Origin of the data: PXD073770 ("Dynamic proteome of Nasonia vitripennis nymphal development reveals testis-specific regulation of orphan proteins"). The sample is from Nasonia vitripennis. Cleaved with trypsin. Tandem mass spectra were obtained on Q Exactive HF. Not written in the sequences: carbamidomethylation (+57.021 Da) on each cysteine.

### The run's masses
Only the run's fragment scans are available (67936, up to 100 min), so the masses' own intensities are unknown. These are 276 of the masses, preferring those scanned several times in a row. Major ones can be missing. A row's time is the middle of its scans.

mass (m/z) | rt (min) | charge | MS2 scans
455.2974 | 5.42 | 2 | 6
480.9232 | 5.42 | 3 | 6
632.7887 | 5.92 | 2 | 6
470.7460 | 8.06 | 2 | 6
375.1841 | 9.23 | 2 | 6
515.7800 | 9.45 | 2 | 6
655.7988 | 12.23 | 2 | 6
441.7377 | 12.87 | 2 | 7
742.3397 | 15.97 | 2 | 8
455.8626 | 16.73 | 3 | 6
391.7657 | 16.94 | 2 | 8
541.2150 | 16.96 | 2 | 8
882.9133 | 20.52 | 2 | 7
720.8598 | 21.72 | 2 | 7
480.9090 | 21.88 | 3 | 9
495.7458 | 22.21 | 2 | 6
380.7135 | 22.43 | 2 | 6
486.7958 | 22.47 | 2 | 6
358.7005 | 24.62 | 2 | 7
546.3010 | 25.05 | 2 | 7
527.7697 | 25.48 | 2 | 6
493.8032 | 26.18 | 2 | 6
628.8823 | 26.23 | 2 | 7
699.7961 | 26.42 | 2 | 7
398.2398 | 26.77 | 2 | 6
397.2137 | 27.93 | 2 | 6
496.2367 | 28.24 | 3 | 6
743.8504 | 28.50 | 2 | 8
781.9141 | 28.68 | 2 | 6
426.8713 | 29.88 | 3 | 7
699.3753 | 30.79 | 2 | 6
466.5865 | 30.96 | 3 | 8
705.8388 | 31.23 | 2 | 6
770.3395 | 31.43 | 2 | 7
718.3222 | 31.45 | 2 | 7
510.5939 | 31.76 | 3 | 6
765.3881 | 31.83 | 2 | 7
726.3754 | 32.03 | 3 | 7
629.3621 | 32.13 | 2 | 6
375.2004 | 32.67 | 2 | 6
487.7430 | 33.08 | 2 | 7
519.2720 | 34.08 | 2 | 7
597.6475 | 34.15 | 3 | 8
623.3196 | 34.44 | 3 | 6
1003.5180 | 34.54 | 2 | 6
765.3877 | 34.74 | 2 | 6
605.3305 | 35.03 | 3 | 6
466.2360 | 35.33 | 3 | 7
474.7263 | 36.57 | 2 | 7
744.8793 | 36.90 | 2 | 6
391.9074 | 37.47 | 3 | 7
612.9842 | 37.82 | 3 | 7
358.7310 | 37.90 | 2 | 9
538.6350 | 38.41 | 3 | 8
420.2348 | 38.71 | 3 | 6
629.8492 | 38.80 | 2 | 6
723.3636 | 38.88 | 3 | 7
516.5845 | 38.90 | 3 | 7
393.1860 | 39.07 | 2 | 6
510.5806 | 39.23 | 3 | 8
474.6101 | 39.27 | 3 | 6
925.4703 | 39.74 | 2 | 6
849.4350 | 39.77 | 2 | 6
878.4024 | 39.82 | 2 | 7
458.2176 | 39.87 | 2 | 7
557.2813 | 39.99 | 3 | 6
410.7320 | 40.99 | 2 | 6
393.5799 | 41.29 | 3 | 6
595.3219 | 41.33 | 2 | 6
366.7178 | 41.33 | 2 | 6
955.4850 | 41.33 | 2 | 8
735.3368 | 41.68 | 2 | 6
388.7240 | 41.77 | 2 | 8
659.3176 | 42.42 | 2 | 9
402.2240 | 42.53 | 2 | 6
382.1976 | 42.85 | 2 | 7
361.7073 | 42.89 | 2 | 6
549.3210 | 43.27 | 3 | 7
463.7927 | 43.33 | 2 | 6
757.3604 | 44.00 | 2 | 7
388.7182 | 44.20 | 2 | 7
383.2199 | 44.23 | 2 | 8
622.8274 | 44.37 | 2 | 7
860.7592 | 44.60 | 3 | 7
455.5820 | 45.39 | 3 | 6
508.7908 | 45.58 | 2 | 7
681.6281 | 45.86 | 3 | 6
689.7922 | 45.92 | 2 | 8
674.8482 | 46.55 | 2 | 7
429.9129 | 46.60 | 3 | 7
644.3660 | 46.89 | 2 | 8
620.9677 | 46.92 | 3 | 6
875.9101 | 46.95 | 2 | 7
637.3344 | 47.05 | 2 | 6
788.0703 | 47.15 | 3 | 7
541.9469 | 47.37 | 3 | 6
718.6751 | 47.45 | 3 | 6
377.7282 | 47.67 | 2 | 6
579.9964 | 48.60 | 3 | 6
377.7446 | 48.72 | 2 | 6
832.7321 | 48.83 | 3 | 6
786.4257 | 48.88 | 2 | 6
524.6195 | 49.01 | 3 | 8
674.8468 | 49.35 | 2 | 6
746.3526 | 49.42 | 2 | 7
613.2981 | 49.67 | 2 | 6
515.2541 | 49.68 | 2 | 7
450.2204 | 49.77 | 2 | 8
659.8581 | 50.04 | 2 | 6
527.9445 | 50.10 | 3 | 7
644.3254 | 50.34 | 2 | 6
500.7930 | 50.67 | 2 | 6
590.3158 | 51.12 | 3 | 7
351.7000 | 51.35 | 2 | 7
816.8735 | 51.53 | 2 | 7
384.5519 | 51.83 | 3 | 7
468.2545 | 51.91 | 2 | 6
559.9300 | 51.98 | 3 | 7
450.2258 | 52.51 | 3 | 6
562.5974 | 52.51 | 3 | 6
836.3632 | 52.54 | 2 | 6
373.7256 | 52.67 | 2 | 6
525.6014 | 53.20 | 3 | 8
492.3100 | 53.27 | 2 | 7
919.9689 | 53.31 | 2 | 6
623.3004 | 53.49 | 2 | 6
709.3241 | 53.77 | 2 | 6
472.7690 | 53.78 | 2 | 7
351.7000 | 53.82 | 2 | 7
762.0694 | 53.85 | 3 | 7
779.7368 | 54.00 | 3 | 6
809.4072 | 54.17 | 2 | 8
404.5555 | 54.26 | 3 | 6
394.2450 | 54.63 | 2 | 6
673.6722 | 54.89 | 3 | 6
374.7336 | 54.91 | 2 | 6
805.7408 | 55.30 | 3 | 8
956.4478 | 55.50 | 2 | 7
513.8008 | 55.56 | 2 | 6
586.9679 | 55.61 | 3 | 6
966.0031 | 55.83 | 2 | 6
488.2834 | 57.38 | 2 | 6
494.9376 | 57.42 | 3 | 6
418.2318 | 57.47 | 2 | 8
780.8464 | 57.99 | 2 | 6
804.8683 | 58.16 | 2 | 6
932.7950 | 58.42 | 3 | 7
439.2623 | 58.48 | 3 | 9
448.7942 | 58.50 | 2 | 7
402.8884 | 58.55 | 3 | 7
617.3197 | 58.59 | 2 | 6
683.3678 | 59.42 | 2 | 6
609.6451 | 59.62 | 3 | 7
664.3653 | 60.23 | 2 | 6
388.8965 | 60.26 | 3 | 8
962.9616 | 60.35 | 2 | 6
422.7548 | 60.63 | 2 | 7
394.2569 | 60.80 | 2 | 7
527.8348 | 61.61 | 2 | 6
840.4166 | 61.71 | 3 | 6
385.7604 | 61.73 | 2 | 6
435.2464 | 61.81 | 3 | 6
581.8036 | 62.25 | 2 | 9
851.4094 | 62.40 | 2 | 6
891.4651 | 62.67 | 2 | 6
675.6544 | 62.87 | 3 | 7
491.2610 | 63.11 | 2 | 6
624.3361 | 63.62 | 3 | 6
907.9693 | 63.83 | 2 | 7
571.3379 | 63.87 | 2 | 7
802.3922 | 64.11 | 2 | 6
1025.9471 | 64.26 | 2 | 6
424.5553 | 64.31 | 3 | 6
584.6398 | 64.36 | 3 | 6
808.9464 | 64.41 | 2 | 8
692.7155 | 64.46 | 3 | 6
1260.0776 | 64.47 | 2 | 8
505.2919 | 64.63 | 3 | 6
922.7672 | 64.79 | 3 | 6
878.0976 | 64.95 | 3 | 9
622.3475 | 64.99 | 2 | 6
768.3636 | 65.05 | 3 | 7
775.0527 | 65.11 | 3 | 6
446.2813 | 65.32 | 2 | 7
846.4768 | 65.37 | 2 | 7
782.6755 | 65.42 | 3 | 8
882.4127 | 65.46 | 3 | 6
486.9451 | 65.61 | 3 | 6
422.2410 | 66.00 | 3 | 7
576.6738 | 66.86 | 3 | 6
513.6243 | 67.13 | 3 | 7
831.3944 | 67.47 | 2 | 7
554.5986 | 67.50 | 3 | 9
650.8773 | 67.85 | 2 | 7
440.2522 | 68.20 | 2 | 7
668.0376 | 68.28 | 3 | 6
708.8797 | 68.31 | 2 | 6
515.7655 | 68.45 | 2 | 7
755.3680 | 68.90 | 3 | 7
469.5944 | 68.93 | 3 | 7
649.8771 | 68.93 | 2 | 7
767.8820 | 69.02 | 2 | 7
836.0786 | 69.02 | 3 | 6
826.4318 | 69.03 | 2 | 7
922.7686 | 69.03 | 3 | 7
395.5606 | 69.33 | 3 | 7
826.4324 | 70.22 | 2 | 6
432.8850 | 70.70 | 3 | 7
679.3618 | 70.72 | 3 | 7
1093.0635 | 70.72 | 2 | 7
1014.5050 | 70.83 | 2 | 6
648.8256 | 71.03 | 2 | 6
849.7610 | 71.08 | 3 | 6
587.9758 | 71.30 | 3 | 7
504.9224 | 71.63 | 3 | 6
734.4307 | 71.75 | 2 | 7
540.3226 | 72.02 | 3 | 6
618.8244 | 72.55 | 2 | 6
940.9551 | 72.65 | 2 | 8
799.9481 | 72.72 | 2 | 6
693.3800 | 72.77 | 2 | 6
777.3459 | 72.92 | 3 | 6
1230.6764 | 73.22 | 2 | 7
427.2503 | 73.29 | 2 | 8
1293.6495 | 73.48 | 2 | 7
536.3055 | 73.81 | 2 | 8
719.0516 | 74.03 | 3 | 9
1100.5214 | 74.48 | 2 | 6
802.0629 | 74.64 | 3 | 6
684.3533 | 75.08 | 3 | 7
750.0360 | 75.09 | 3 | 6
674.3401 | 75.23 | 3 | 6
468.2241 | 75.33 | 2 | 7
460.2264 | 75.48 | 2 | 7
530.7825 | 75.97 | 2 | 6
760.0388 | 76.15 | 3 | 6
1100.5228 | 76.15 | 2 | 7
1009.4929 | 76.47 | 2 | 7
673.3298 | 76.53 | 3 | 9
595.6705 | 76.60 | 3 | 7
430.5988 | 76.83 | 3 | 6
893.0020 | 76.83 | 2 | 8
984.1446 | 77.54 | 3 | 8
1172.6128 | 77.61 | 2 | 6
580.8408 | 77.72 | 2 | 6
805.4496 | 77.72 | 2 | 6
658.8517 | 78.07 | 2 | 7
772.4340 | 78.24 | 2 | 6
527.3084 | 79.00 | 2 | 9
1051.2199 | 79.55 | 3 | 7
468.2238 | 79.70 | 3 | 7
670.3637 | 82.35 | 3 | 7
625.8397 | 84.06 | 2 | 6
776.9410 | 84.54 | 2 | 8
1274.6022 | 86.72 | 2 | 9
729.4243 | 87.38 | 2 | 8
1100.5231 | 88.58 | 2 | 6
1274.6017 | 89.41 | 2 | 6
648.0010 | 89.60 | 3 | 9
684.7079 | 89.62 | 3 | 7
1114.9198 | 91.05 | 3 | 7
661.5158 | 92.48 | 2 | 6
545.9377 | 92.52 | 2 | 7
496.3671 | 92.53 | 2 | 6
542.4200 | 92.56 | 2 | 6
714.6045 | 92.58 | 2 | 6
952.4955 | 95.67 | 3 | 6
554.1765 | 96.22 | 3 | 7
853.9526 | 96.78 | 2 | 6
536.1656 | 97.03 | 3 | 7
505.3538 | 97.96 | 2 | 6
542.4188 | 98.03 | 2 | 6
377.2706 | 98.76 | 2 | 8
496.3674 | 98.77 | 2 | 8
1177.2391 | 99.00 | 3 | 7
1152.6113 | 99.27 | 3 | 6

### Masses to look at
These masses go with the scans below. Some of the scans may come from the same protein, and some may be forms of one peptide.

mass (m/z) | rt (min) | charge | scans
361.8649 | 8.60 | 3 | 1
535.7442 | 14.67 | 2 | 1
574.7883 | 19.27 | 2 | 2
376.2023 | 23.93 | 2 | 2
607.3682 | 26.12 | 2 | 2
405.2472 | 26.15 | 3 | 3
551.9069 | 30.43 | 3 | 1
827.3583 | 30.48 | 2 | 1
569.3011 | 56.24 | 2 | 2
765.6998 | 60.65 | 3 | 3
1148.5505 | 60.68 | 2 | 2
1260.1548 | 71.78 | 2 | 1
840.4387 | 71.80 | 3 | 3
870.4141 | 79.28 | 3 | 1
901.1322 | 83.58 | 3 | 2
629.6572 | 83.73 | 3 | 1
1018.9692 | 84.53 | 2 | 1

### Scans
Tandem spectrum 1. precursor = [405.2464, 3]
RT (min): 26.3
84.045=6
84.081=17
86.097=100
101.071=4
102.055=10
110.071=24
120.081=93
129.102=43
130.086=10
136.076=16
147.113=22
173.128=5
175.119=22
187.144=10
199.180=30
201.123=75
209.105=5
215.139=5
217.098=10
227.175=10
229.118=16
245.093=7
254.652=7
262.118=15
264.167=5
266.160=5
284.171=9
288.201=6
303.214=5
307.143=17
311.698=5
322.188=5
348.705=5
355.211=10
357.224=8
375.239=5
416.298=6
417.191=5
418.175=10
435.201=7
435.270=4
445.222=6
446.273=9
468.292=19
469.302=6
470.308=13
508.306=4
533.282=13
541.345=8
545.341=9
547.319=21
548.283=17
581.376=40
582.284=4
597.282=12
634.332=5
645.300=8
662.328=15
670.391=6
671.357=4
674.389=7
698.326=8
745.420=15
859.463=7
Ranked matches:
- IIKNPTTASLR (firm)
Source protein: NADH dehydrogenase [ubiquinone] 1 alpha subcomplex subunit 9, mitochondrial (100117594, A0A7M6W8F5)
Marked peaks: 175.119 is y1 | 288.201 is y2 | 375.239 is y3 | 446.273 is y4 | 547.319 is y5 | 745.420 is y7 | 859.463 is y8 | 227.175 is b2 | 357.224 is y3-18 | 199.180 is a2 | 84.081 is imm K-17 | 86.097 is imm L/I
Probable second peptide in the scan: RVTLAEELKR [z=3] - 303.214 is y2 | 416.298 is y3 | 470.308 is b4 | 541.345 is b5 | 545.341 is y4 | 670.391 is b6

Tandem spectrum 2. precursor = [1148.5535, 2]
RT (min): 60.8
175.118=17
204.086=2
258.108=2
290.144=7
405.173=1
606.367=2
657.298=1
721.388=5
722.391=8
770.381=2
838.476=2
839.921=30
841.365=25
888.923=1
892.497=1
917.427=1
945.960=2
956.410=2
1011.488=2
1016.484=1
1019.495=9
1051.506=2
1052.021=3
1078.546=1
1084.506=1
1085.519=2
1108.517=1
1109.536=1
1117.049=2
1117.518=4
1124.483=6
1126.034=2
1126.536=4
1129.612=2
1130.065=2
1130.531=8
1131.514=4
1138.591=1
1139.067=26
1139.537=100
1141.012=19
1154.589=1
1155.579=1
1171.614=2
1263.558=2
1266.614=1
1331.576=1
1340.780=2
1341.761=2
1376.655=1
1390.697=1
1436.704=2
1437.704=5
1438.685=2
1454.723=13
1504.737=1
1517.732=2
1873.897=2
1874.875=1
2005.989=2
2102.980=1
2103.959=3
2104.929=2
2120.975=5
Ranked matches:
- QEFPDATIIRPADTYGTEDR at M+1 (good)
Source protein: NADH dehydrogenase [ubiquinone] 1 alpha subcomplex subunit 9, mitochondrial (100117594, A0A7M6W8F5)
Marked peaks: 175.118 is y1 | 290.144 is y2 | 841.365 is y7 | 1124.483 is y10 | 839.921 is y15^2 | 945.960 is y17^2 | 1019.495 is y18^2 | 258.108 is b2 | 405.173 is b3 | 1171.614 is b10 | 1454.723 is b13 | 2120.975 is b19 | 1263.558 is y11-17 | 888.923 is y16-17^2 | 1873.897 is y17-17 | 1154.589 is b10-17 | 1436.704 is b13-18 | 1437.704 is b13-17 | 2103.959 is b19-17 | 1139.537 is prec-17^2

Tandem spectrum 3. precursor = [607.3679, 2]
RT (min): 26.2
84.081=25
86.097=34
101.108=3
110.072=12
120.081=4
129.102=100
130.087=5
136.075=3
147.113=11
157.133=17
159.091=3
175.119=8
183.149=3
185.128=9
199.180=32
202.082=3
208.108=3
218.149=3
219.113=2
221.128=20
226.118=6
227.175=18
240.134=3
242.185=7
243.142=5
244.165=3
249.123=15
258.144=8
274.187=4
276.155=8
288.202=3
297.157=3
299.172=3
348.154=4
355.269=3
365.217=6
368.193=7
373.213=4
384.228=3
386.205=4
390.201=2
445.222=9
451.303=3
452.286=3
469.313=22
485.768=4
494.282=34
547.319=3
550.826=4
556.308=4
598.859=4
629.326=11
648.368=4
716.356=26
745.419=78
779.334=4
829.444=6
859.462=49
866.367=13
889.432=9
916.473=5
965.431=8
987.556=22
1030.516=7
The same neutral mass as scan 1, in a different charge state and at about the same time. The peaks in common include that scan's b2, y1, y2, y5, y7 and y8.
Ranked matches:
- IIKNPTTASLR (firm)
Source protein: NADH dehydrogenase [ubiquinone] 1 alpha subcomplex subunit 9, mitochondrial (100117594, A0A7M6W8F5)
Marked peaks: 175.119 is y1 | 288.202 is y2 | 547.319 is y5 | 648.368 is y6 | 745.419 is y7 | 373.213 is y7^2 | 859.462 is y8 | 987.556 is y9 | 494.282 is y9^2 | 550.826 is y10^2 | 227.175 is b2 | 355.269 is b3 | 469.313 is b4 | 485.768 is y9-17^2 | 451.303 is b4-18 | 452.286 is b4-17 | 199.180 is a2 | 598.859 is prec-17^2 | 242.185 is internal-IK | 84.081 is imm K-17 | 86.097 is imm L/I | 101.108 is imm K
Probable second peptide in the scan: AINSISPSGGPSK [z=2] - 147.113 is y1 | 185.128 is b2 | 299.172 is b3 | 386.205 is b4 | 629.326 is y7 | 716.356 is y8 | 829.444 is y9 | 916.473 is y10 | 1030.516 is y11

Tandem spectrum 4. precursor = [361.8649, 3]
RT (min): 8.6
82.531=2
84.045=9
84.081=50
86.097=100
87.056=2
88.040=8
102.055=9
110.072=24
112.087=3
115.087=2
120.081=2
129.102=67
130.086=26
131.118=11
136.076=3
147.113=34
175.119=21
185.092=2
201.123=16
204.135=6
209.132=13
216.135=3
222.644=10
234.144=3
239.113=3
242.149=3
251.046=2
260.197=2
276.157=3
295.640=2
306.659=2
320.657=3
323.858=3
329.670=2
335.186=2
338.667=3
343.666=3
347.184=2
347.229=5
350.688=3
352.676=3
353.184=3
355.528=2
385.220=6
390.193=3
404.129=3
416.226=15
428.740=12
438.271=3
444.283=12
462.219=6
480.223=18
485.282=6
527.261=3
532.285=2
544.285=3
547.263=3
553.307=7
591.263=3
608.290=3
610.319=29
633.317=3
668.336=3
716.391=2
Ranked matches:
- SKHESAPSIK (firm)
Source protein: RNA transcription, translation and transport factor protein (100120630, A0A7M7G5L8)
Marked peaks: 147.113 is y1 | 260.197 is y2 | 347.229 is y3 | 444.283 is y4 | 222.644 is y4^2 | 216.135 is b2 | 320.657 is b6^2 | 129.102 is y1-18 | 130.086 is y1-17 | 335.186 is b3-18 | 84.045 is imm E-18 | 84.081 is imm K-17 | 86.097 is imm L/I | 102.055 is imm E | 110.072 is imm H

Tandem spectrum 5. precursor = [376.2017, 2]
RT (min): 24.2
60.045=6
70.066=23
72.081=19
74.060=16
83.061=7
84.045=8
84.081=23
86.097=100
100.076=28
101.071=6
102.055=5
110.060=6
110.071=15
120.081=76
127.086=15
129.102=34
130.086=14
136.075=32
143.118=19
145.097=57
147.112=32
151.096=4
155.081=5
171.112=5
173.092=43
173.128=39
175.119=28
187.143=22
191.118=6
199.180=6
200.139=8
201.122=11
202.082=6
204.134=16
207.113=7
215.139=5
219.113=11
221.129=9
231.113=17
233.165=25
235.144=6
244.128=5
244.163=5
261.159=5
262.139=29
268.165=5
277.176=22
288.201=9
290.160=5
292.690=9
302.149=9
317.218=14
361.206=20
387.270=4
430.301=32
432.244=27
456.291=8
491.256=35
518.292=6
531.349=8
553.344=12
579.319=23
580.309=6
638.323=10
Ranked matches:
- ATFAVDK (good)
Marked peaks: 147.112 is y1 | 262.139 is y2 | 361.206 is y3 | 432.244 is y4 | 579.319 is y5 | 290.160 is y5^2 | 173.092 is b2 | 129.102 is y1-18 | 130.086 is y1-17 | 244.128 is y2-18 | 155.081 is b2-18 | 302.149 is b3-18 | 145.097 is a2 | 72.081 is imm V | 74.060 is imm T | 84.081 is imm K-17 | 120.081 is imm F

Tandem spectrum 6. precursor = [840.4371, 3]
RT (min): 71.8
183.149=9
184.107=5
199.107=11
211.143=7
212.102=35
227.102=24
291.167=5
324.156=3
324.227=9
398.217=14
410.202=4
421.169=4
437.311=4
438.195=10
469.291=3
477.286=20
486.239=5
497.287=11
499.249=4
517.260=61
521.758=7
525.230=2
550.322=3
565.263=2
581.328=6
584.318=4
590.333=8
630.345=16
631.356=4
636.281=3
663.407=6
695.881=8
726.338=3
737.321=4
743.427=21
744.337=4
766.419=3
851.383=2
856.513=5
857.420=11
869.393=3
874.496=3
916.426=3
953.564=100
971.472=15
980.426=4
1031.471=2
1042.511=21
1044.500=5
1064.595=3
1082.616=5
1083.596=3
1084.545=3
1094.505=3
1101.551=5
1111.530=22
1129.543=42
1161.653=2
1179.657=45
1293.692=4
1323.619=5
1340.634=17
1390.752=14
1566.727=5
Ranked matches:
- FIHVSCLNASPNPEPILLPEGSK (firm)
Source protein: NADH dehydrogenase [ubiquinone] 1 alpha subcomplex subunit 9, mitochondrial (100117594, A0A7M6W8F5)
Marked peaks: 291.167 is y3 | 517.260 is y5 | 630.345 is y6 | 743.427 is y7 | 856.513 is y8 | 953.564 is y9 | 477.286 is y9^2 | 1082.616 is y10 | 1179.657 is y11 | 590.333 is y11^2 | 1293.692 is y12 | 1390.752 is y13 | 695.881 is y13^2 | 398.217 is b3 | 497.287 is b4 | 584.318 is b5 | 971.472 is b8 | 486.239 is b8^2 | 1042.511 is b9 | 521.758 is b9^2 | 1129.543 is b10 | 1340.634 is b12 | 1566.727 is b14 | 499.249 is y5-18 | 1064.595 is y10-18 | 1161.653 is y11-18 | 581.328 is y11-18^2 | 726.338 is b6-18 | 1111.530 is b10-18 | 1323.619 is b12-17 | 469.291 is a4 | 1101.551 is a10 | 183.149 is internal-PI-28 | 184.107 is internal-PN-28 | 199.107 is internal-PE-28 | 211.143 is internal-PI | 212.102 is internal-PN | 227.102 is internal-PE | 324.156 is internal-PEP | 324.227 is internal-PIL | 437.311 is internal-PILL | 438.195 is internal-PNPE | 550.322 is internal-PEPIL | 663.407 is internal-PEPILL

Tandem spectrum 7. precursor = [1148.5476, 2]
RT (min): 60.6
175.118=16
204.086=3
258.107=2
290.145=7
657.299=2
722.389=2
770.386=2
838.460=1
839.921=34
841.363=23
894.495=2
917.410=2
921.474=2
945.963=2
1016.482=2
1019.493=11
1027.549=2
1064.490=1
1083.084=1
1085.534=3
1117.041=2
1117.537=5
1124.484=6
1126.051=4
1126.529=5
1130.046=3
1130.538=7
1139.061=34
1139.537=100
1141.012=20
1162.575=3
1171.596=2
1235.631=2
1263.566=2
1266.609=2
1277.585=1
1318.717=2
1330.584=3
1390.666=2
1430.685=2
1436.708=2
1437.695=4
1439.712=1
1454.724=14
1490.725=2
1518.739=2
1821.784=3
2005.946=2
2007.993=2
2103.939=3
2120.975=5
Ranked matches:
- QEFPDATIIRPADTYGTEDR at M+1 (good)
Source protein: NADH dehydrogenase [ubiquinone] 1 alpha subcomplex subunit 9, mitochondrial (100117594, A0A7M6W8F5)
Marked peaks: 175.118 is y1 | 290.145 is y2 | 841.363 is y7 | 1124.484 is y10 | 839.921 is y15^2 | 945.963 is y17^2 | 1019.493 is y18^2 | 258.107 is b2 | 1171.596 is b10 | 1454.724 is b13 | 2005.946 is b18 | 2120.975 is b19 | 1263.566 is y11-17 | 1436.708 is b13-18 | 1437.695 is b13-17 | 2103.939 is b19-17 | 1139.537 is prec-17^2

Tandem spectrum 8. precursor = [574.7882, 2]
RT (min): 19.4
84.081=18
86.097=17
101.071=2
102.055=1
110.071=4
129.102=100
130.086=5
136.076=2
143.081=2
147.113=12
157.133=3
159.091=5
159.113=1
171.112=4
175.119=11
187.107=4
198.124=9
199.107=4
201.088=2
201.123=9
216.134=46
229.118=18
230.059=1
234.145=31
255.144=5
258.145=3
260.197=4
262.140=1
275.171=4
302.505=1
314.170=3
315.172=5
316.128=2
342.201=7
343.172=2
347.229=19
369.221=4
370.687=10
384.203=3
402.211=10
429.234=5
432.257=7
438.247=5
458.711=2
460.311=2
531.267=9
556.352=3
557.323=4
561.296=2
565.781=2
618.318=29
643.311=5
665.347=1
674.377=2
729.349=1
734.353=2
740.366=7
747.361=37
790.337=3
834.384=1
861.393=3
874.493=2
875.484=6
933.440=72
Ranked matches:
- SKWEGESAVR (firm)
Source protein: NADH dehydrogenase [ubiquinone] 1 alpha subcomplex subunit 9, mitochondrial (100117594, A0A7M6W8F5)
Marked peaks: 175.119 is y1 | 432.257 is y4 | 561.296 is y5 | 618.318 is y6 | 747.361 is y7 | 933.440 is y8 | 531.267 is y9^2 | 216.134 is b2 | 402.211 is b3 | 729.349 is y7-18 | 458.711 is y8-17^2 | 198.124 is b2-18 | 199.107 is b2-17 | 384.203 is b3-18 | 565.781 is prec-18^2 | 171.112 is internal-AV | 258.145 is internal-SAV | 316.128 is internal-WE | 84.081 is imm K-17 | 102.055 is imm E | 159.091 is imm W

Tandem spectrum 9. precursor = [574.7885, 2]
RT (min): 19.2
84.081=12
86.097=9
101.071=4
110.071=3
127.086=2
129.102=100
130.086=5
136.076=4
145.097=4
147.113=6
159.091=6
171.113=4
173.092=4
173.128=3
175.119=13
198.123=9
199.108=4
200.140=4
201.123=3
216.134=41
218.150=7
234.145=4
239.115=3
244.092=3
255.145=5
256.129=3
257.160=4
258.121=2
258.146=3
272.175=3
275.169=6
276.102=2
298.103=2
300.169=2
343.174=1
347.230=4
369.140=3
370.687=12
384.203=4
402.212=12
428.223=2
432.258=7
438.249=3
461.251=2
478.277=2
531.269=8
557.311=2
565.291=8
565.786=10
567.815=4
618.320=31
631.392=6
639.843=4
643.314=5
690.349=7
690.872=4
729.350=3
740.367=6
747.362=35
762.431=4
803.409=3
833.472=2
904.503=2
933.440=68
The same precursor as scan 8 and at about the same time. Shared peaks include scan 8's b2, b3, y1, y4, y6, y7, y8 and y9^2.
Ranked matches:
- SKWEGESAVR (firm)
Source protein: NADH dehydrogenase [ubiquinone] 1 alpha subcomplex subunit 9, mitochondrial (100117594, A0A7M6W8F5)
Marked peaks: 175.119 is y1 | 432.258 is y4 | 618.320 is y6 | 747.362 is y7 | 933.440 is y8 | 531.269 is y9^2 | 216.134 is b2 | 402.212 is b3 | 257.160 is y2-17 | 729.350 is y7-18 | 198.123 is b2-18 | 199.108 is b2-17 | 384.203 is b3-18 | 565.786 is prec-18^2 | 171.113 is internal-AV | 258.146 is internal-SAV | 84.081 is imm K-17 | 159.091 is imm W

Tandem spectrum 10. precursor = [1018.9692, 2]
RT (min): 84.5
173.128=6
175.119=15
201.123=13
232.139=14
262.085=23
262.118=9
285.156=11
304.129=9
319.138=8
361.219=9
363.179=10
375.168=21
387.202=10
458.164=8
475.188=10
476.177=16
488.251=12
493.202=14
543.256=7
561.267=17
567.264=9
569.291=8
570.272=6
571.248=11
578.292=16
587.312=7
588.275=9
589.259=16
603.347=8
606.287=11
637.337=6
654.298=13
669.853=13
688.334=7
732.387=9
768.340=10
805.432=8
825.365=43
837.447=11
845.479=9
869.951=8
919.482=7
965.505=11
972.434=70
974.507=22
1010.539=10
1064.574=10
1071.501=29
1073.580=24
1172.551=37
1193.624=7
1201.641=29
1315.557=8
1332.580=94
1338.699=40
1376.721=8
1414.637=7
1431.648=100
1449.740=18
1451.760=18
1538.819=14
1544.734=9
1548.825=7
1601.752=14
Ranked matches:
- SSFNGIVCTVFGNSGFMGR (firm)
Source protein: NADH dehydrogenase [ubiquinone] 1 alpha subcomplex subunit 9, mitochondrial (100117594, A0A7M6W8F5)
Marked peaks: 175.119 is y1 | 232.139 is y2 | 363.179 is y3 | 567.264 is y5 | 654.298 is y6 | 768.340 is y7 | 825.365 is y8 | 972.434 is y9 | 1071.501 is y10 | 1172.551 is y11 | 1332.580 is y12 | 1431.648 is y13 | 1544.734 is y14 | 1601.752 is y15 | 493.202 is b5 | 606.287 is b6 | 1315.557 is y12-17 | 304.129 is b3-18 | 475.188 is b5-18 | 476.177 is b5-17 | 588.275 is b6-18 | 589.259 is b6-17 | 688.334 is b7-17 | 578.292 is a6 | 262.085 is internal-CT | 262.118 is internal-FN | 285.156 is internal-NGI | 319.138 is internal-FNG
Probable second peptide in the scan: SLVEASLHQVEIEIESVR [z=2] - 201.123 is b2 | 361.219 is y3 | 603.347 is y5 | 732.387 is y6 | 837.447 is b8 | 965.505 is b9 | 974.507 is y8 | 1064.574 is b10 | 1073.580 is y9 | 1201.641 is y10 | 1338.699 is y11 | 1538.819 is y13 | 1548.825 is b14

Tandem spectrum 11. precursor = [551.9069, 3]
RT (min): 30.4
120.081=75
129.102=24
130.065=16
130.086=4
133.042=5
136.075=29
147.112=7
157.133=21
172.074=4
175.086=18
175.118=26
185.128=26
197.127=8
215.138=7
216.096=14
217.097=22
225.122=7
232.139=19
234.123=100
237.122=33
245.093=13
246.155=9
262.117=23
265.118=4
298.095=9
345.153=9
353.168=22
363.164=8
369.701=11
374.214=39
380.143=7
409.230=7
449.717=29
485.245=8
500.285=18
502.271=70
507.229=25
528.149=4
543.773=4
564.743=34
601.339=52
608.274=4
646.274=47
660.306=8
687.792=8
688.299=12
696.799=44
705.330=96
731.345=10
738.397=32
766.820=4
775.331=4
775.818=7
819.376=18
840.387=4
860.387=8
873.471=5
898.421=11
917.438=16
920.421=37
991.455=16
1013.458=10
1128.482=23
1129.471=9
Ranked matches:
- NFTYDDCHVQGAAR (firm)
Source protein: NADH dehydrogenase [ubiquinone] 1 alpha subcomplex subunit 9, mitochondrial (100117594, A0A7M6W8F5)
Marked peaks: 175.118 is y1 | 246.155 is y2 | 374.214 is y4 | 502.271 is y5 | 601.339 is y6 | 738.397 is y7 | 369.701 is y7^2 | 898.421 is y8 | 449.717 is y8^2 | 1013.458 is y9 | 507.229 is y9^2 | 1128.482 is y10 | 564.743 is y10^2 | 646.274 is y11^2 | 696.799 is y12^2 | 262.117 is b2 | 363.164 is b3 | 485.245 is y5-17 | 687.792 is y12-18^2 | 245.093 is b2-17 | 345.153 is b3-18 | 234.123 is a2 | 237.122 is internal-TY-28 | 265.118 is internal-TY | 298.095 is internal-CH | 380.143 is internal-TYD | 528.149 is internal-DDCH | 120.081 is imm F | 133.042 is imm C(cam) | 136.075 is imm Y | 688.299 is y12-18^2 iso1
Probable second peptide in the scan: IATNPNFDGR [z=2] - 185.128 is b2 | 232.139 is y2 | 608.274 is y5 | 705.330 is y6 | 920.421 is y8 | 991.455 is y9

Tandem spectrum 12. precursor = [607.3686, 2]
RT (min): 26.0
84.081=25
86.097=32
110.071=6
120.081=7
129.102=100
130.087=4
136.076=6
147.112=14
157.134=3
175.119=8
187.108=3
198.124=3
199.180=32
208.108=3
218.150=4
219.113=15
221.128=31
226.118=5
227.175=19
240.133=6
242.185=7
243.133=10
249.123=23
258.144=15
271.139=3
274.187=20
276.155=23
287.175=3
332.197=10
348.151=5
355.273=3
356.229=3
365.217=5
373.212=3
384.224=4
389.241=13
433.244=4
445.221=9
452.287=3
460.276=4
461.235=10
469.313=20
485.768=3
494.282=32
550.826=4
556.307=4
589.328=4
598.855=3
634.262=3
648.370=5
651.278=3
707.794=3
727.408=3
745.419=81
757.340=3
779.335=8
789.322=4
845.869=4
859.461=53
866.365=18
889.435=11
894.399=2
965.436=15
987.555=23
The same precursor as scan 3 and at about the same time. The peaks in common include that scan's y1, y6, y7, y7^2, y8, y9, y9^2 and y10^2.
Ranked matches:
- IIKNPTTASLR (firm)
Source protein: NADH dehydrogenase [ubiquinone] 1 alpha subcomplex subunit 9, mitochondrial (100117594, A0A7M6W8F5)
Marked peaks: 175.119 is y1 | 648.370 is y6 | 745.419 is y7 | 373.212 is y7^2 | 859.461 is y8 | 987.555 is y9 | 494.282 is y9^2 | 550.826 is y10^2 | 227.175 is b2 | 355.273 is b3 | 469.313 is b4 | 727.408 is y7-18 | 485.768 is y9-17^2 | 452.287 is b4-17 | 199.180 is a2 | 598.855 is prec-17^2 | 242.185 is internal-IK | 356.229 is internal-IKN | 84.081 is imm K-17 | 86.097 is imm L/I
Probable second peptide in the scan: TFVSGACDASAK [z=2] - 147.112 is y1 | 218.150 is y2 | 249.123 is b2 | 651.278 is y6 | 779.335 is y8 | 866.365 is y9 | 965.436 is y10

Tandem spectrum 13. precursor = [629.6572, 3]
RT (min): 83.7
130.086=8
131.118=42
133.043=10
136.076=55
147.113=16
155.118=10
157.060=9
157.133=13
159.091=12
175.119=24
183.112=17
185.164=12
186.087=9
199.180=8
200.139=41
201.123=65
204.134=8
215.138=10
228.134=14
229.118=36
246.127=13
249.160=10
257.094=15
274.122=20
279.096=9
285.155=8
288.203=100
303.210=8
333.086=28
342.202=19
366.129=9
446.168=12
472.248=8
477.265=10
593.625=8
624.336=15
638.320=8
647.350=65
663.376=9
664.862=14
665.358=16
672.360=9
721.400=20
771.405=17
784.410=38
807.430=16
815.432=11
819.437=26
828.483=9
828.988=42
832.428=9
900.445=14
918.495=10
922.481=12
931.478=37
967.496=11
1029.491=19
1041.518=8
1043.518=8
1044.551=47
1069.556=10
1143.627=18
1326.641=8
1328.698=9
Ranked matches:
- LCGDLGQVLFHPFDLR (firm)
Source protein: NADH dehydrogenase [ubiquinone] 1 alpha subcomplex subunit 9, mitochondrial (100117594, A0A7M6W8F5)
Marked peaks: 175.119 is y1 | 288.203 is y2 | 647.350 is y5 | 784.410 is y6 | 931.478 is y7 | 1044.551 is y8 | 1143.627 is y9 | 1328.698 is y11 | 664.862 is y11^2 | 721.400 is y12^2 | 807.430 is y14^2 | 274.122 is b2 | 446.168 is b4 | 246.127 is a2 | 285.155 is internal-GQV | 333.086 is internal-CGD | 133.043 is imm C(cam) | 665.358 is y11^2 iso1
Probable second peptide in the scan: DLEEFFSSVGK [z=2] - 147.113 is y1 | 204.134 is y2 | 229.118 is b2 | 477.265 is y5 | 624.336 is y6 | 771.405 is y7 | 900.445 is y8 | 1029.491 is y9

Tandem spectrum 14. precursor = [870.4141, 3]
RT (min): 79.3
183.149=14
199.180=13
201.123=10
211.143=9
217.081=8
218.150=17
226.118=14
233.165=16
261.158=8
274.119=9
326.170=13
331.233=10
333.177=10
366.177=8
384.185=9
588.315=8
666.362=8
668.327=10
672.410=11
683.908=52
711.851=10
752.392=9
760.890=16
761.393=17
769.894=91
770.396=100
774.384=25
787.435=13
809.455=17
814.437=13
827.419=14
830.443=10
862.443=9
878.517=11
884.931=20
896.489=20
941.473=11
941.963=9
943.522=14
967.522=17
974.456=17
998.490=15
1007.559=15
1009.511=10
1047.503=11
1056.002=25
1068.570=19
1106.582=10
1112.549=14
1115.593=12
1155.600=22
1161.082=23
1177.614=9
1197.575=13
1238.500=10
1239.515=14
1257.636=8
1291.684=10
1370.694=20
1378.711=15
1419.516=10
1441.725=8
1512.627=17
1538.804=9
Ranked matches:
- SSNPLDNLDFQSNDFKDGVNALAK (good)
Source protein: RNA transcription, translation and transport factor protein (100120630, A0A7M7G5L8)
Marked peaks: 218.150 is y2 | 331.233 is y3 | 672.410 is y7 | 787.435 is y8 | 1177.614 is y11 | 1291.684 is y12 | 1378.711 is y13 | 827.419 is y15^2 | 884.931 is y16^2 | 941.473 is y17^2 | 998.490 is y18^2 | 1056.002 is y19^2 | 1112.549 is y20^2 | 1161.082 is y21^2 | 774.384 is y21^3 | 201.123 is y2-17 | 770.396 is y8-17 | 1047.503 is y19-17^2 | 326.170 is internal-PLD | 668.327 is internal-PLDNLD

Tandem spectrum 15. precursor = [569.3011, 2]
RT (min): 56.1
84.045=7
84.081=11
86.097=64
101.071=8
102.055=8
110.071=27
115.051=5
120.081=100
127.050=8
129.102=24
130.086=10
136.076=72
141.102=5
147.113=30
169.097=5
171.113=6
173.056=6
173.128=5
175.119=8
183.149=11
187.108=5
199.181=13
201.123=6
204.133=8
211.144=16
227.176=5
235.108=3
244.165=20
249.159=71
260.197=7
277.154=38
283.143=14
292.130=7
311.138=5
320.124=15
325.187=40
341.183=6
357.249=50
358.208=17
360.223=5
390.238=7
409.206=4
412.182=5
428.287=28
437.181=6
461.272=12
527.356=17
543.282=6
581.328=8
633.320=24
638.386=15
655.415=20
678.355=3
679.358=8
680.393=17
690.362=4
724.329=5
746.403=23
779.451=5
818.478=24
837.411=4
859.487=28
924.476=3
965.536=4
Ranked matches:
- GDFYQVAPLK (firm)
Source protein: NADH dehydrogenase [ubiquinone] 1 alpha subcomplex subunit 9, mitochondrial (100117594, A0A7M6W8F5)
Marked peaks: 147.113 is y1 | 260.197 is y2 | 357.249 is y3 | 428.287 is y4 | 527.356 is y5 | 655.415 is y6 | 818.478 is y7 | 173.056 is b2 | 320.124 is b3 | 129.102 is y1-18 | 130.086 is y1-17 | 638.386 is y6-17 | 292.130 is a3 | 141.102 is internal-AP-28 | 169.097 is internal-AP | 171.113 is internal-VA | 183.149 is internal-PL-28 | 211.144 is internal-PL | 283.143 is internal-FY-28 | 311.138 is internal-FY | 84.045 is imm Q-17 | 84.081 is imm K-17 | 86.097 is imm L/I | 101.071 is imm Q | 120.081 is imm F | 136.076 is imm Y

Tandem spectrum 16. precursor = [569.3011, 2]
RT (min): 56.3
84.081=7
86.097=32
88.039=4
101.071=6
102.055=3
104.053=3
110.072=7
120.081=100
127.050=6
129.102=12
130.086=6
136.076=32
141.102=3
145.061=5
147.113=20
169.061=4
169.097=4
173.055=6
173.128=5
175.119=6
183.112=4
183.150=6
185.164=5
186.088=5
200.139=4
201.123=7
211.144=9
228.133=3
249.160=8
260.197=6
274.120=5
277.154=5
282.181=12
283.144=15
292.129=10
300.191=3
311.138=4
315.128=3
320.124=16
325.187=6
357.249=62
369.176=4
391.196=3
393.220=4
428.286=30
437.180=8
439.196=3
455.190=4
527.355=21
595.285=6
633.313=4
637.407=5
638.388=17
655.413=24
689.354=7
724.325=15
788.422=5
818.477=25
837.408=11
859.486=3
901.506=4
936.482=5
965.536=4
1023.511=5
The same precursor as scan 15 and at about the same time. Shared peaks include that scan's b3, y1, y2, y3, y4, y5, y6 and y7.
Ranked matches:
- GDFYQVAPLK (firm)
Source protein: NADH dehydrogenase [ubiquinone] 1 alpha subcomplex subunit 9, mitochondrial (100117594, A0A7M6W8F5)
Marked peaks: 147.113 is y1 | 260.197 is y2 | 357.249 is y3 | 428.286 is y4 | 527.355 is y5 | 655.413 is y6 | 818.477 is y7 | 965.536 is y8 | 173.055 is b2 | 320.124 is b3 | 129.102 is y1-18 | 130.086 is y1-17 | 638.388 is y6-17 | 145.061 is a2 | 292.129 is a3 | 141.102 is internal-AP-28 | 169.097 is internal-AP | 183.150 is internal-PL-28 | 200.139 is internal-QV-28 | 211.144 is internal-PL | 228.133 is internal-QV | 282.181 is internal-APL | 283.144 is internal-FY-28 | 311.138 is internal-FY | 391.196 is internal-YQV | 439.196 is internal-FYQ | 84.081 is imm K-17 | 86.097 is imm L/I | 88.039 is imm D | 101.071 is imm Q | 120.081 is imm F | 136.076 is imm Y

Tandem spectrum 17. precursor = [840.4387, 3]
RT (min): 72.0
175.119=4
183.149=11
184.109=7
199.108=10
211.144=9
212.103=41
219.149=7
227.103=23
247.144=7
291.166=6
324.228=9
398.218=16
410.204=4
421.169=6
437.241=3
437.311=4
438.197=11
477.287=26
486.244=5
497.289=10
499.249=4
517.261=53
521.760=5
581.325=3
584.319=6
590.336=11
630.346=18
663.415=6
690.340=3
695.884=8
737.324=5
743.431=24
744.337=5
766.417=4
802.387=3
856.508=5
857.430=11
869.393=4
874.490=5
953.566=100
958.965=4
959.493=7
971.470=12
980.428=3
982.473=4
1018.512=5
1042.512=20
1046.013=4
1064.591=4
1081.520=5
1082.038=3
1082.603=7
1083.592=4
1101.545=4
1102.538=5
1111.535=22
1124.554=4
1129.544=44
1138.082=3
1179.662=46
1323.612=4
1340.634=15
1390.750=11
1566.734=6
The same precursor as scan 6 and at about the same time. The peaks in common include that scan's y8, y9, y9^2, y10, y11, y11^2, y13 and y13^2.
Ranked matches:
- FIHVSCLNASPNPEPILLPEGSK (firm)
Source protein: NADH dehydrogenase [ubiquinone] 1 alpha subcomplex subunit 9, mitochondrial (100117594, A0A7M6W8F5)
Marked peaks: 291.166 is y3 | 517.261 is y5 | 630.346 is y6 | 743.431 is y7 | 856.508 is y8 | 953.566 is y9 | 477.287 is y9^2 | 1082.603 is y10 | 1179.662 is y11 | 590.336 is y11^2 | 1390.750 is y13 | 695.884 is y13^2 | 398.218 is b3 | 497.289 is b4 | 584.319 is b5 | 744.337 is b6 | 857.430 is b7 | 971.470 is b8 | 486.244 is b8^2 | 1042.512 is b9 | 521.760 is b9^2 | 1129.544 is b10 | 1340.634 is b12 | 1566.734 is b14 | 499.249 is y5-18 | 1064.591 is y10-18 | 581.325 is y11-18^2 | 959.493 is y18-18^2 | 1111.535 is b10-18 | 1323.612 is b12-17 | 1101.545 is a10 | 183.149 is internal-PI-28 | 184.109 is internal-PN-28 | 199.108 is internal-PE-28 | 211.144 is internal-PI | 212.103 is internal-PN | 227.103 is internal-PE | 324.228 is internal-PIL | 437.241 is internal-PEPI | 437.311 is internal-PILL | 438.197 is internal-PNPE

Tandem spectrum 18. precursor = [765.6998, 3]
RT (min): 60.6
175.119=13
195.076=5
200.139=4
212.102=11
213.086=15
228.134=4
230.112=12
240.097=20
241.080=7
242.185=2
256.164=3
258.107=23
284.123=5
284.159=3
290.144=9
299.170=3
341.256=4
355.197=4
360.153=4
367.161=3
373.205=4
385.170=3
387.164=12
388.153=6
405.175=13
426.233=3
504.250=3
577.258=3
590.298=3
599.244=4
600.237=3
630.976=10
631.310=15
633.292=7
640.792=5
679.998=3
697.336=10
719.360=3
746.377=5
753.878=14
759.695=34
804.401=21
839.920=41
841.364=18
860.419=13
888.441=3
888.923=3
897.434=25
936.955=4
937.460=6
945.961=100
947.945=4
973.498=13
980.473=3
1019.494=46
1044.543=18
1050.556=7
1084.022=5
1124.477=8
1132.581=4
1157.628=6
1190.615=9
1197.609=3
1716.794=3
Ranked matches:
- QEFPDATIIRPADTYGTEDR (firm)
Source protein: NADH dehydrogenase [ubiquinone] 1 alpha subcomplex subunit 9, mitochondrial (100117594, A0A7M6W8F5)
Marked peaks: 175.119 is y1 | 290.144 is y2 | 577.258 is y5 | 841.364 is y7 | 1124.477 is y10 | 640.792 is y11^2 | 697.336 is y12^2 | 753.878 is y13^2 | 804.401 is y14^2 | 839.920 is y15^2 | 897.434 is y16^2 | 945.961 is y17^2 | 630.976 is y17^3 | 1019.494 is y18^2 | 679.998 is y18^3 | 1084.022 is y19^2 | 258.107 is b2 | 405.175 is b3 | 888.923 is y16-17^2 | 936.955 is y17-18^2 | 240.097 is b2-18 | 241.080 is b2-17 | 387.164 is b3-18 | 388.153 is b3-17 | 599.244 is b5-18 | 230.112 is a2 | 759.695 is prec-18^3 | 213.086 is internal-PD | 284.123 is internal-PDA | 360.153 is internal-FPD | 385.170 is internal-PDAT | 631.310 is y17^3 iso1 | 937.460 is y17-18^2 iso1

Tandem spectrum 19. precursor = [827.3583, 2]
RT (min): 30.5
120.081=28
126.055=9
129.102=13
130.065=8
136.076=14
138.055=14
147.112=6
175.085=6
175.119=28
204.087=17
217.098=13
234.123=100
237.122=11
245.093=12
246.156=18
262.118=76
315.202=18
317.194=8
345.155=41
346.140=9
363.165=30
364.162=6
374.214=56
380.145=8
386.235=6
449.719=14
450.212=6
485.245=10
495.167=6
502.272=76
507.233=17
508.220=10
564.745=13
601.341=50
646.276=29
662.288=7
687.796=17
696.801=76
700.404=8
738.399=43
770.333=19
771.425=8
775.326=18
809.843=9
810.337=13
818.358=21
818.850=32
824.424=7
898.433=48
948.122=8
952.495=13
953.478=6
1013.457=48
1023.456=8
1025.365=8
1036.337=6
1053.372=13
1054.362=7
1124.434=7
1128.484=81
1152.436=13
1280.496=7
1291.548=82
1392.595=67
Same neutral mass as scan 11, in a different charge state and at about the same time. Shared peaks include that scan's y8, y8^2, y9, y9^2, y10, y10^2, y11^2 and y12^2.
Ranked matches:
- NFTYDDCHVQGAAR (firm)
Source protein: NADH dehydrogenase [ubiquinone] 1 alpha subcomplex subunit 9, mitochondrial (100117594, A0A7M6W8F5)
Marked peaks: 175.119 is y1 | 246.156 is y2 | 317.194 is y3 | 374.214 is y4 | 502.272 is y5 | 601.341 is y6 | 738.399 is y7 | 898.433 is y8 | 449.719 is y8^2 | 1013.457 is y9 | 507.233 is y9^2 | 1128.484 is y10 | 564.745 is y10^2 | 1291.548 is y11 | 646.276 is y11^2 | 1392.595 is y12 | 696.801 is y12^2 | 770.333 is y13^2 | 262.118 is b2 | 363.165 is b3 | 1053.372 is b8 | 1152.436 is b9 | 1280.496 is b10 | 485.245 is y5-17 | 687.796 is y12-18^2 | 245.093 is b2-17 | 345.155 is b3-18 | 346.140 is b3-17 | 508.220 is b4-18 | 1036.337 is b8-17 | 234.123 is a2 | 818.358 is prec-18^2 | 818.850 is prec-17^2 | 380.145 is internal-TYD | 120.081 is imm F | 136.076 is imm Y

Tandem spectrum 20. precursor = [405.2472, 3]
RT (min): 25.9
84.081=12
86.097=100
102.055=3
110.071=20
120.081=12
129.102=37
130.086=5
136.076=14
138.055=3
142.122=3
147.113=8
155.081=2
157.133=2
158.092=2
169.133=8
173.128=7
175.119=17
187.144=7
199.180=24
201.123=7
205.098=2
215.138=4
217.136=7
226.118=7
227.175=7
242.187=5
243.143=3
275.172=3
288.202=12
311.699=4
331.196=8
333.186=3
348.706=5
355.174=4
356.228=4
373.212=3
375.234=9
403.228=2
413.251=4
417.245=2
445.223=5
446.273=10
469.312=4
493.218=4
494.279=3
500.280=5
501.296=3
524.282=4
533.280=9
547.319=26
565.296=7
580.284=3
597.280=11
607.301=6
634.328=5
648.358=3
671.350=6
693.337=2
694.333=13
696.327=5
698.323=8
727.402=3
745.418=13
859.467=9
The same neutral mass as scan 3, at another charge and at about the same time. Shared peaks include that scan's b4, y1, y2, y5, y7, y7^2, y8 and y9^2.
Ranked matches:
- IIKNPTTASLR (firm)
Source protein: NADH dehydrogenase [ubiquinone] 1 alpha subcomplex subunit 9, mitochondrial (100117594, A0A7M6W8F5)
Marked peaks: 175.119 is y1 | 288.202 is y2 | 375.234 is y3 | 446.273 is y4 | 547.319 is y5 | 745.418 is y7 | 373.212 is y7^2 | 859.467 is y8 | 494.279 is y9^2 | 227.175 is b2 | 469.312 is b4 | 158.092 is y1-17 | 727.402 is y7-18 | 169.133 is b3-18^2 | 275.172 is b5-17^2 | 199.180 is a2 | 173.128 is internal-SL-28 | 201.123 is internal-SL | 242.187 is internal-IK | 243.143 is internal-KN | 356.228 is internal-IKN | 84.081 is imm K-17 | 86.097 is imm L/I

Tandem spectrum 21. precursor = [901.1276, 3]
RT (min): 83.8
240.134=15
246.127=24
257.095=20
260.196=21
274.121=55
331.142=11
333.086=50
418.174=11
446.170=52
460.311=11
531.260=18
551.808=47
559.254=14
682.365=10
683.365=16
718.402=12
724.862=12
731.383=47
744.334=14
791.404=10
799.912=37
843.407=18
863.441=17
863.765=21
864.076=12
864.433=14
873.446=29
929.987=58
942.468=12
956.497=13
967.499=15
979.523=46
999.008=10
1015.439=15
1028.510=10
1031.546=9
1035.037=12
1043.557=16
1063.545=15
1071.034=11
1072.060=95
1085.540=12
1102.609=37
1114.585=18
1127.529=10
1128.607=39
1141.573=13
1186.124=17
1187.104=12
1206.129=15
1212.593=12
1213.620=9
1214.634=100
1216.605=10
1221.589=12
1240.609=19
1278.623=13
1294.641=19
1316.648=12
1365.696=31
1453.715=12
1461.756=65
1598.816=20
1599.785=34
Relative to scan 13, this peptide measures about 814.41 Da heavier. The peaks in common include that scan's b2 and b4. Moved by the same mass, divided by the ion's charge: scan 13's y2 to 1102.609 (y9 here), y5 to 1461.756 (y12 here), y6 to 1598.816 (y13 here), y11^2 to 1072.060 (y18^2 here), y12^2 to 1128.607 (y19^2 here).
Ranked matches:
- LCGDLGQVLFHPFDLRDEESILK (firm)
Source protein: NADH dehydrogenase [ubiquinone] 1 alpha subcomplex subunit 9, mitochondrial (100117594, A0A7M6W8F5)
Marked peaks: 260.196 is y2 | 460.311 is y4 | 718.402 is y6 | 1102.609 is y9 | 551.808 is y9^2 | 1461.756 is y12 | 731.383 is y12^2 | 1598.816 is y13 | 799.912 is y13^2 | 873.446 is y14^2 | 929.987 is y15^2 | 979.523 is y16^2 | 1043.557 is y17^2 | 1072.060 is y18^2 | 1128.607 is y19^2 | 1186.124 is y20^2 | 1214.634 is y21^2 | 1294.641 is y22^2 | 274.121 is b2 | 331.142 is b3 | 446.170 is b4 | 559.254 is b5 | 744.334 is b7 | 843.407 is b8 | 1240.609 is b11 | 1221.589 is b21^2 | 791.404 is y13-17^2 | 864.433 is y14-18^2 | 1035.037 is y17-17^2 | 1063.545 is y18-17^2 | 1085.540 is b10-18 | 1212.593 is b21-18^2 | 246.127 is a2 | 418.174 is a4 | 531.260 is a5 | 333.086 is internal-CGD

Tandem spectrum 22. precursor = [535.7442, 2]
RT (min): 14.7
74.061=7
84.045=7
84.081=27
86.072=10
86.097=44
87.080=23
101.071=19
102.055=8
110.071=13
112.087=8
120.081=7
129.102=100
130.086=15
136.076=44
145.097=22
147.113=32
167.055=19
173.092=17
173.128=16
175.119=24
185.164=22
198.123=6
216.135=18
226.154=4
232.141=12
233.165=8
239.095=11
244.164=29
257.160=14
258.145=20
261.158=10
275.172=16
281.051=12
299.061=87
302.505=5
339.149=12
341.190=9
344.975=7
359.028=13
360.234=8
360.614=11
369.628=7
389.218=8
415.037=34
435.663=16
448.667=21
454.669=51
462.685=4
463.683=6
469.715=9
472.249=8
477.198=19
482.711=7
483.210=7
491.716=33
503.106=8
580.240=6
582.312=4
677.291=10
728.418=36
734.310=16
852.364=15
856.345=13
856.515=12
Ranked matches: no reliable match

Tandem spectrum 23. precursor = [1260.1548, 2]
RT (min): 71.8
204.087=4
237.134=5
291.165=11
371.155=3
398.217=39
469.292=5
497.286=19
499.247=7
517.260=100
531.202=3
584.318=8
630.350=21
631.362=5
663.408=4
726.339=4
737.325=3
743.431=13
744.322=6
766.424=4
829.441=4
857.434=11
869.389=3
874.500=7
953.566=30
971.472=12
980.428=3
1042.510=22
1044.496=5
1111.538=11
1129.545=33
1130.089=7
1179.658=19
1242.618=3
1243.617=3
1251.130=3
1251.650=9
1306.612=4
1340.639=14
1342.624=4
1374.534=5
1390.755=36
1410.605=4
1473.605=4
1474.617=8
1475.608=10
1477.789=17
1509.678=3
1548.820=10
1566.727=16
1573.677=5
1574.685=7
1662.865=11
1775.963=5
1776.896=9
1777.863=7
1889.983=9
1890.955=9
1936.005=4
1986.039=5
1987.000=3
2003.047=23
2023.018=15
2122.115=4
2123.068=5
The same neutral mass as scan 17, in a different charge state and at about the same time. Recurring here: that scan's b14, y3, y5, y6, y7, y9, y11 and y13.
Ranked matches:
- FIHVSCLNASPNPEPILLPEGSK (firm)
Source protein: NADH dehydrogenase [ubiquinone] 1 alpha subcomplex subunit 9, mitochondrial (100117594, A0A7M6W8F5)
Marked peaks: 291.165 is y3 | 517.260 is y5 | 630.350 is y6 | 743.431 is y7 | 953.566 is y9 | 1179.658 is y11 | 1390.755 is y13 | 1477.789 is y14 | 1548.820 is y15 | 1662.865 is y16 | 1775.963 is y17 | 1936.005 is y18 | 2023.018 is y19 | 2122.115 is y20 | 1130.089 is y21^2 | 398.217 is b3 | 497.286 is b4 | 584.318 is b5 | 857.434 is b7 | 971.472 is b8 | 1042.510 is b9 | 1129.545 is b10 | 1340.639 is b12 | 1566.727 is b14 | 1776.896 is b16 | 1889.983 is b17 | 2003.047 is b18 | 499.247 is y5-18 | 726.339 is b6-18 | 1111.538 is b10-18 | 1986.039 is b18-17 | 469.292 is a4 | 829.441 is a7 | 1251.130 is prec-18^2 | 1251.650 is prec-17^2 | 237.134 is internal-HV | 371.155 is internal-PEGS | 663.408 is internal-PEPILL

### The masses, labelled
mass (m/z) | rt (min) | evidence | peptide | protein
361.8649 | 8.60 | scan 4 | SKHESAPSIK | RNA transcription, translation and transport factor protein (A0A7M7G5L8)
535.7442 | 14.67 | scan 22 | unknown | -
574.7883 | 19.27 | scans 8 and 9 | SKWEGESAVR | NADH dehydrogenase [ubiquinone] 1 alpha subcomplex subunit 9, mitochondrial (A0A7M6W8F5)
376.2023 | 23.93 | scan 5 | ATFAVDK | -
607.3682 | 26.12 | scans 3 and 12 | IIKNPTTASLR | NADH dehydrogenase [ubiquinone] 1 alpha subcomplex subunit 9, mitochondrial (A0A7M6W8F5)
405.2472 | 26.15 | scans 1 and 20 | IIKNPTTASLR | NADH dehydrogenase [ubiquinone] 1 alpha subcomplex subunit 9, mitochondrial (A0A7M6W8F5)
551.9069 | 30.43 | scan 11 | NFTYDDCHVQGAAR | NADH dehydrogenase [ubiquinone] 1 alpha subcomplex subunit 9, mitochondrial (A0A7M6W8F5)
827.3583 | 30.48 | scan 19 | NFTYDDCHVQGAAR | NADH dehydrogenase [ubiquinone] 1 alpha subcomplex subunit 9, mitochondrial (A0A7M6W8F5)
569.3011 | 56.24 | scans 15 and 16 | GDFYQVAPLK | NADH dehydrogenase [ubiquinone] 1 alpha subcomplex subunit 9, mitochondrial (A0A7M6W8F5)
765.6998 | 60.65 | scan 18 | QEFPDATIIRPADTYGTEDR | NADH dehydrogenase [ubiquinone] 1 alpha subcomplex subunit 9, mitochondrial (A0A7M6W8F5)
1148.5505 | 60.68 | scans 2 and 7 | QEFPDATIIRPADTYGTEDR at M+1 | NADH dehydrogenase [ubiquinone] 1 alpha subcomplex subunit 9, mitochondrial (A0A7M6W8F5)
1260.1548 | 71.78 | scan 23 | FIHVSCLNASPNPEPILLPEGSK | NADH dehydrogenase [ubiquinone] 1 alpha subcomplex subunit 9, mitochondrial (A0A7M6W8F5)
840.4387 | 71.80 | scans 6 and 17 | FIHVSCLNASPNPEPILLPEGSK | NADH dehydrogenase [ubiquinone] 1 alpha subcomplex subunit 9, mitochondrial (A0A7M6W8F5)
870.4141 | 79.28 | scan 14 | SSNPLDNLDFQSNDFKDGVNALAK | RNA transcription, translation and transport factor protein (A0A7M7G5L8)
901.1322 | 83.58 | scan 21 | LCGDLGQVLFHPFDLRDEESILK | NADH dehydrogenase [ubiquinone] 1 alpha subcomplex subunit 9, mitochondrial (A0A7M6W8F5)
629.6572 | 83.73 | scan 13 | LCGDLGQVLFHPFDLR | NADH dehydrogenase [ubiquinone] 1 alpha subcomplex subunit 9, mitochondrial (A0A7M6W8F5)
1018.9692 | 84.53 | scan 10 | SSFNGIVCTVFGNSGFMGR | NADH dehydrogenase [ubiquinone] 1 alpha subcomplex subunit 9, mitochondrial (A0A7M6W8F5)

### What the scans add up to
- Scans 1, 2, 3, 6, 7, 8, 9, 10, 11, 12, 13, 15, 16, 17, 18, 19, 20, 21 and 23: 9 peptides of NADH dehydrogenase [ubiquinone] 1 alpha subcomplex subunit 9, mitochondrial (100117594, A0A7M6W8F5). These scans cover residues 36-46, 53-71, 90-122, 142-155, 168-190 and 194-223 of its 407 residues.
- Scans 4 and 14: 2 peptides of RNA transcription, translation and transport factor protein (100120630, A0A7M7G5L8). These scans cover residues 108-141 of its 247 residues.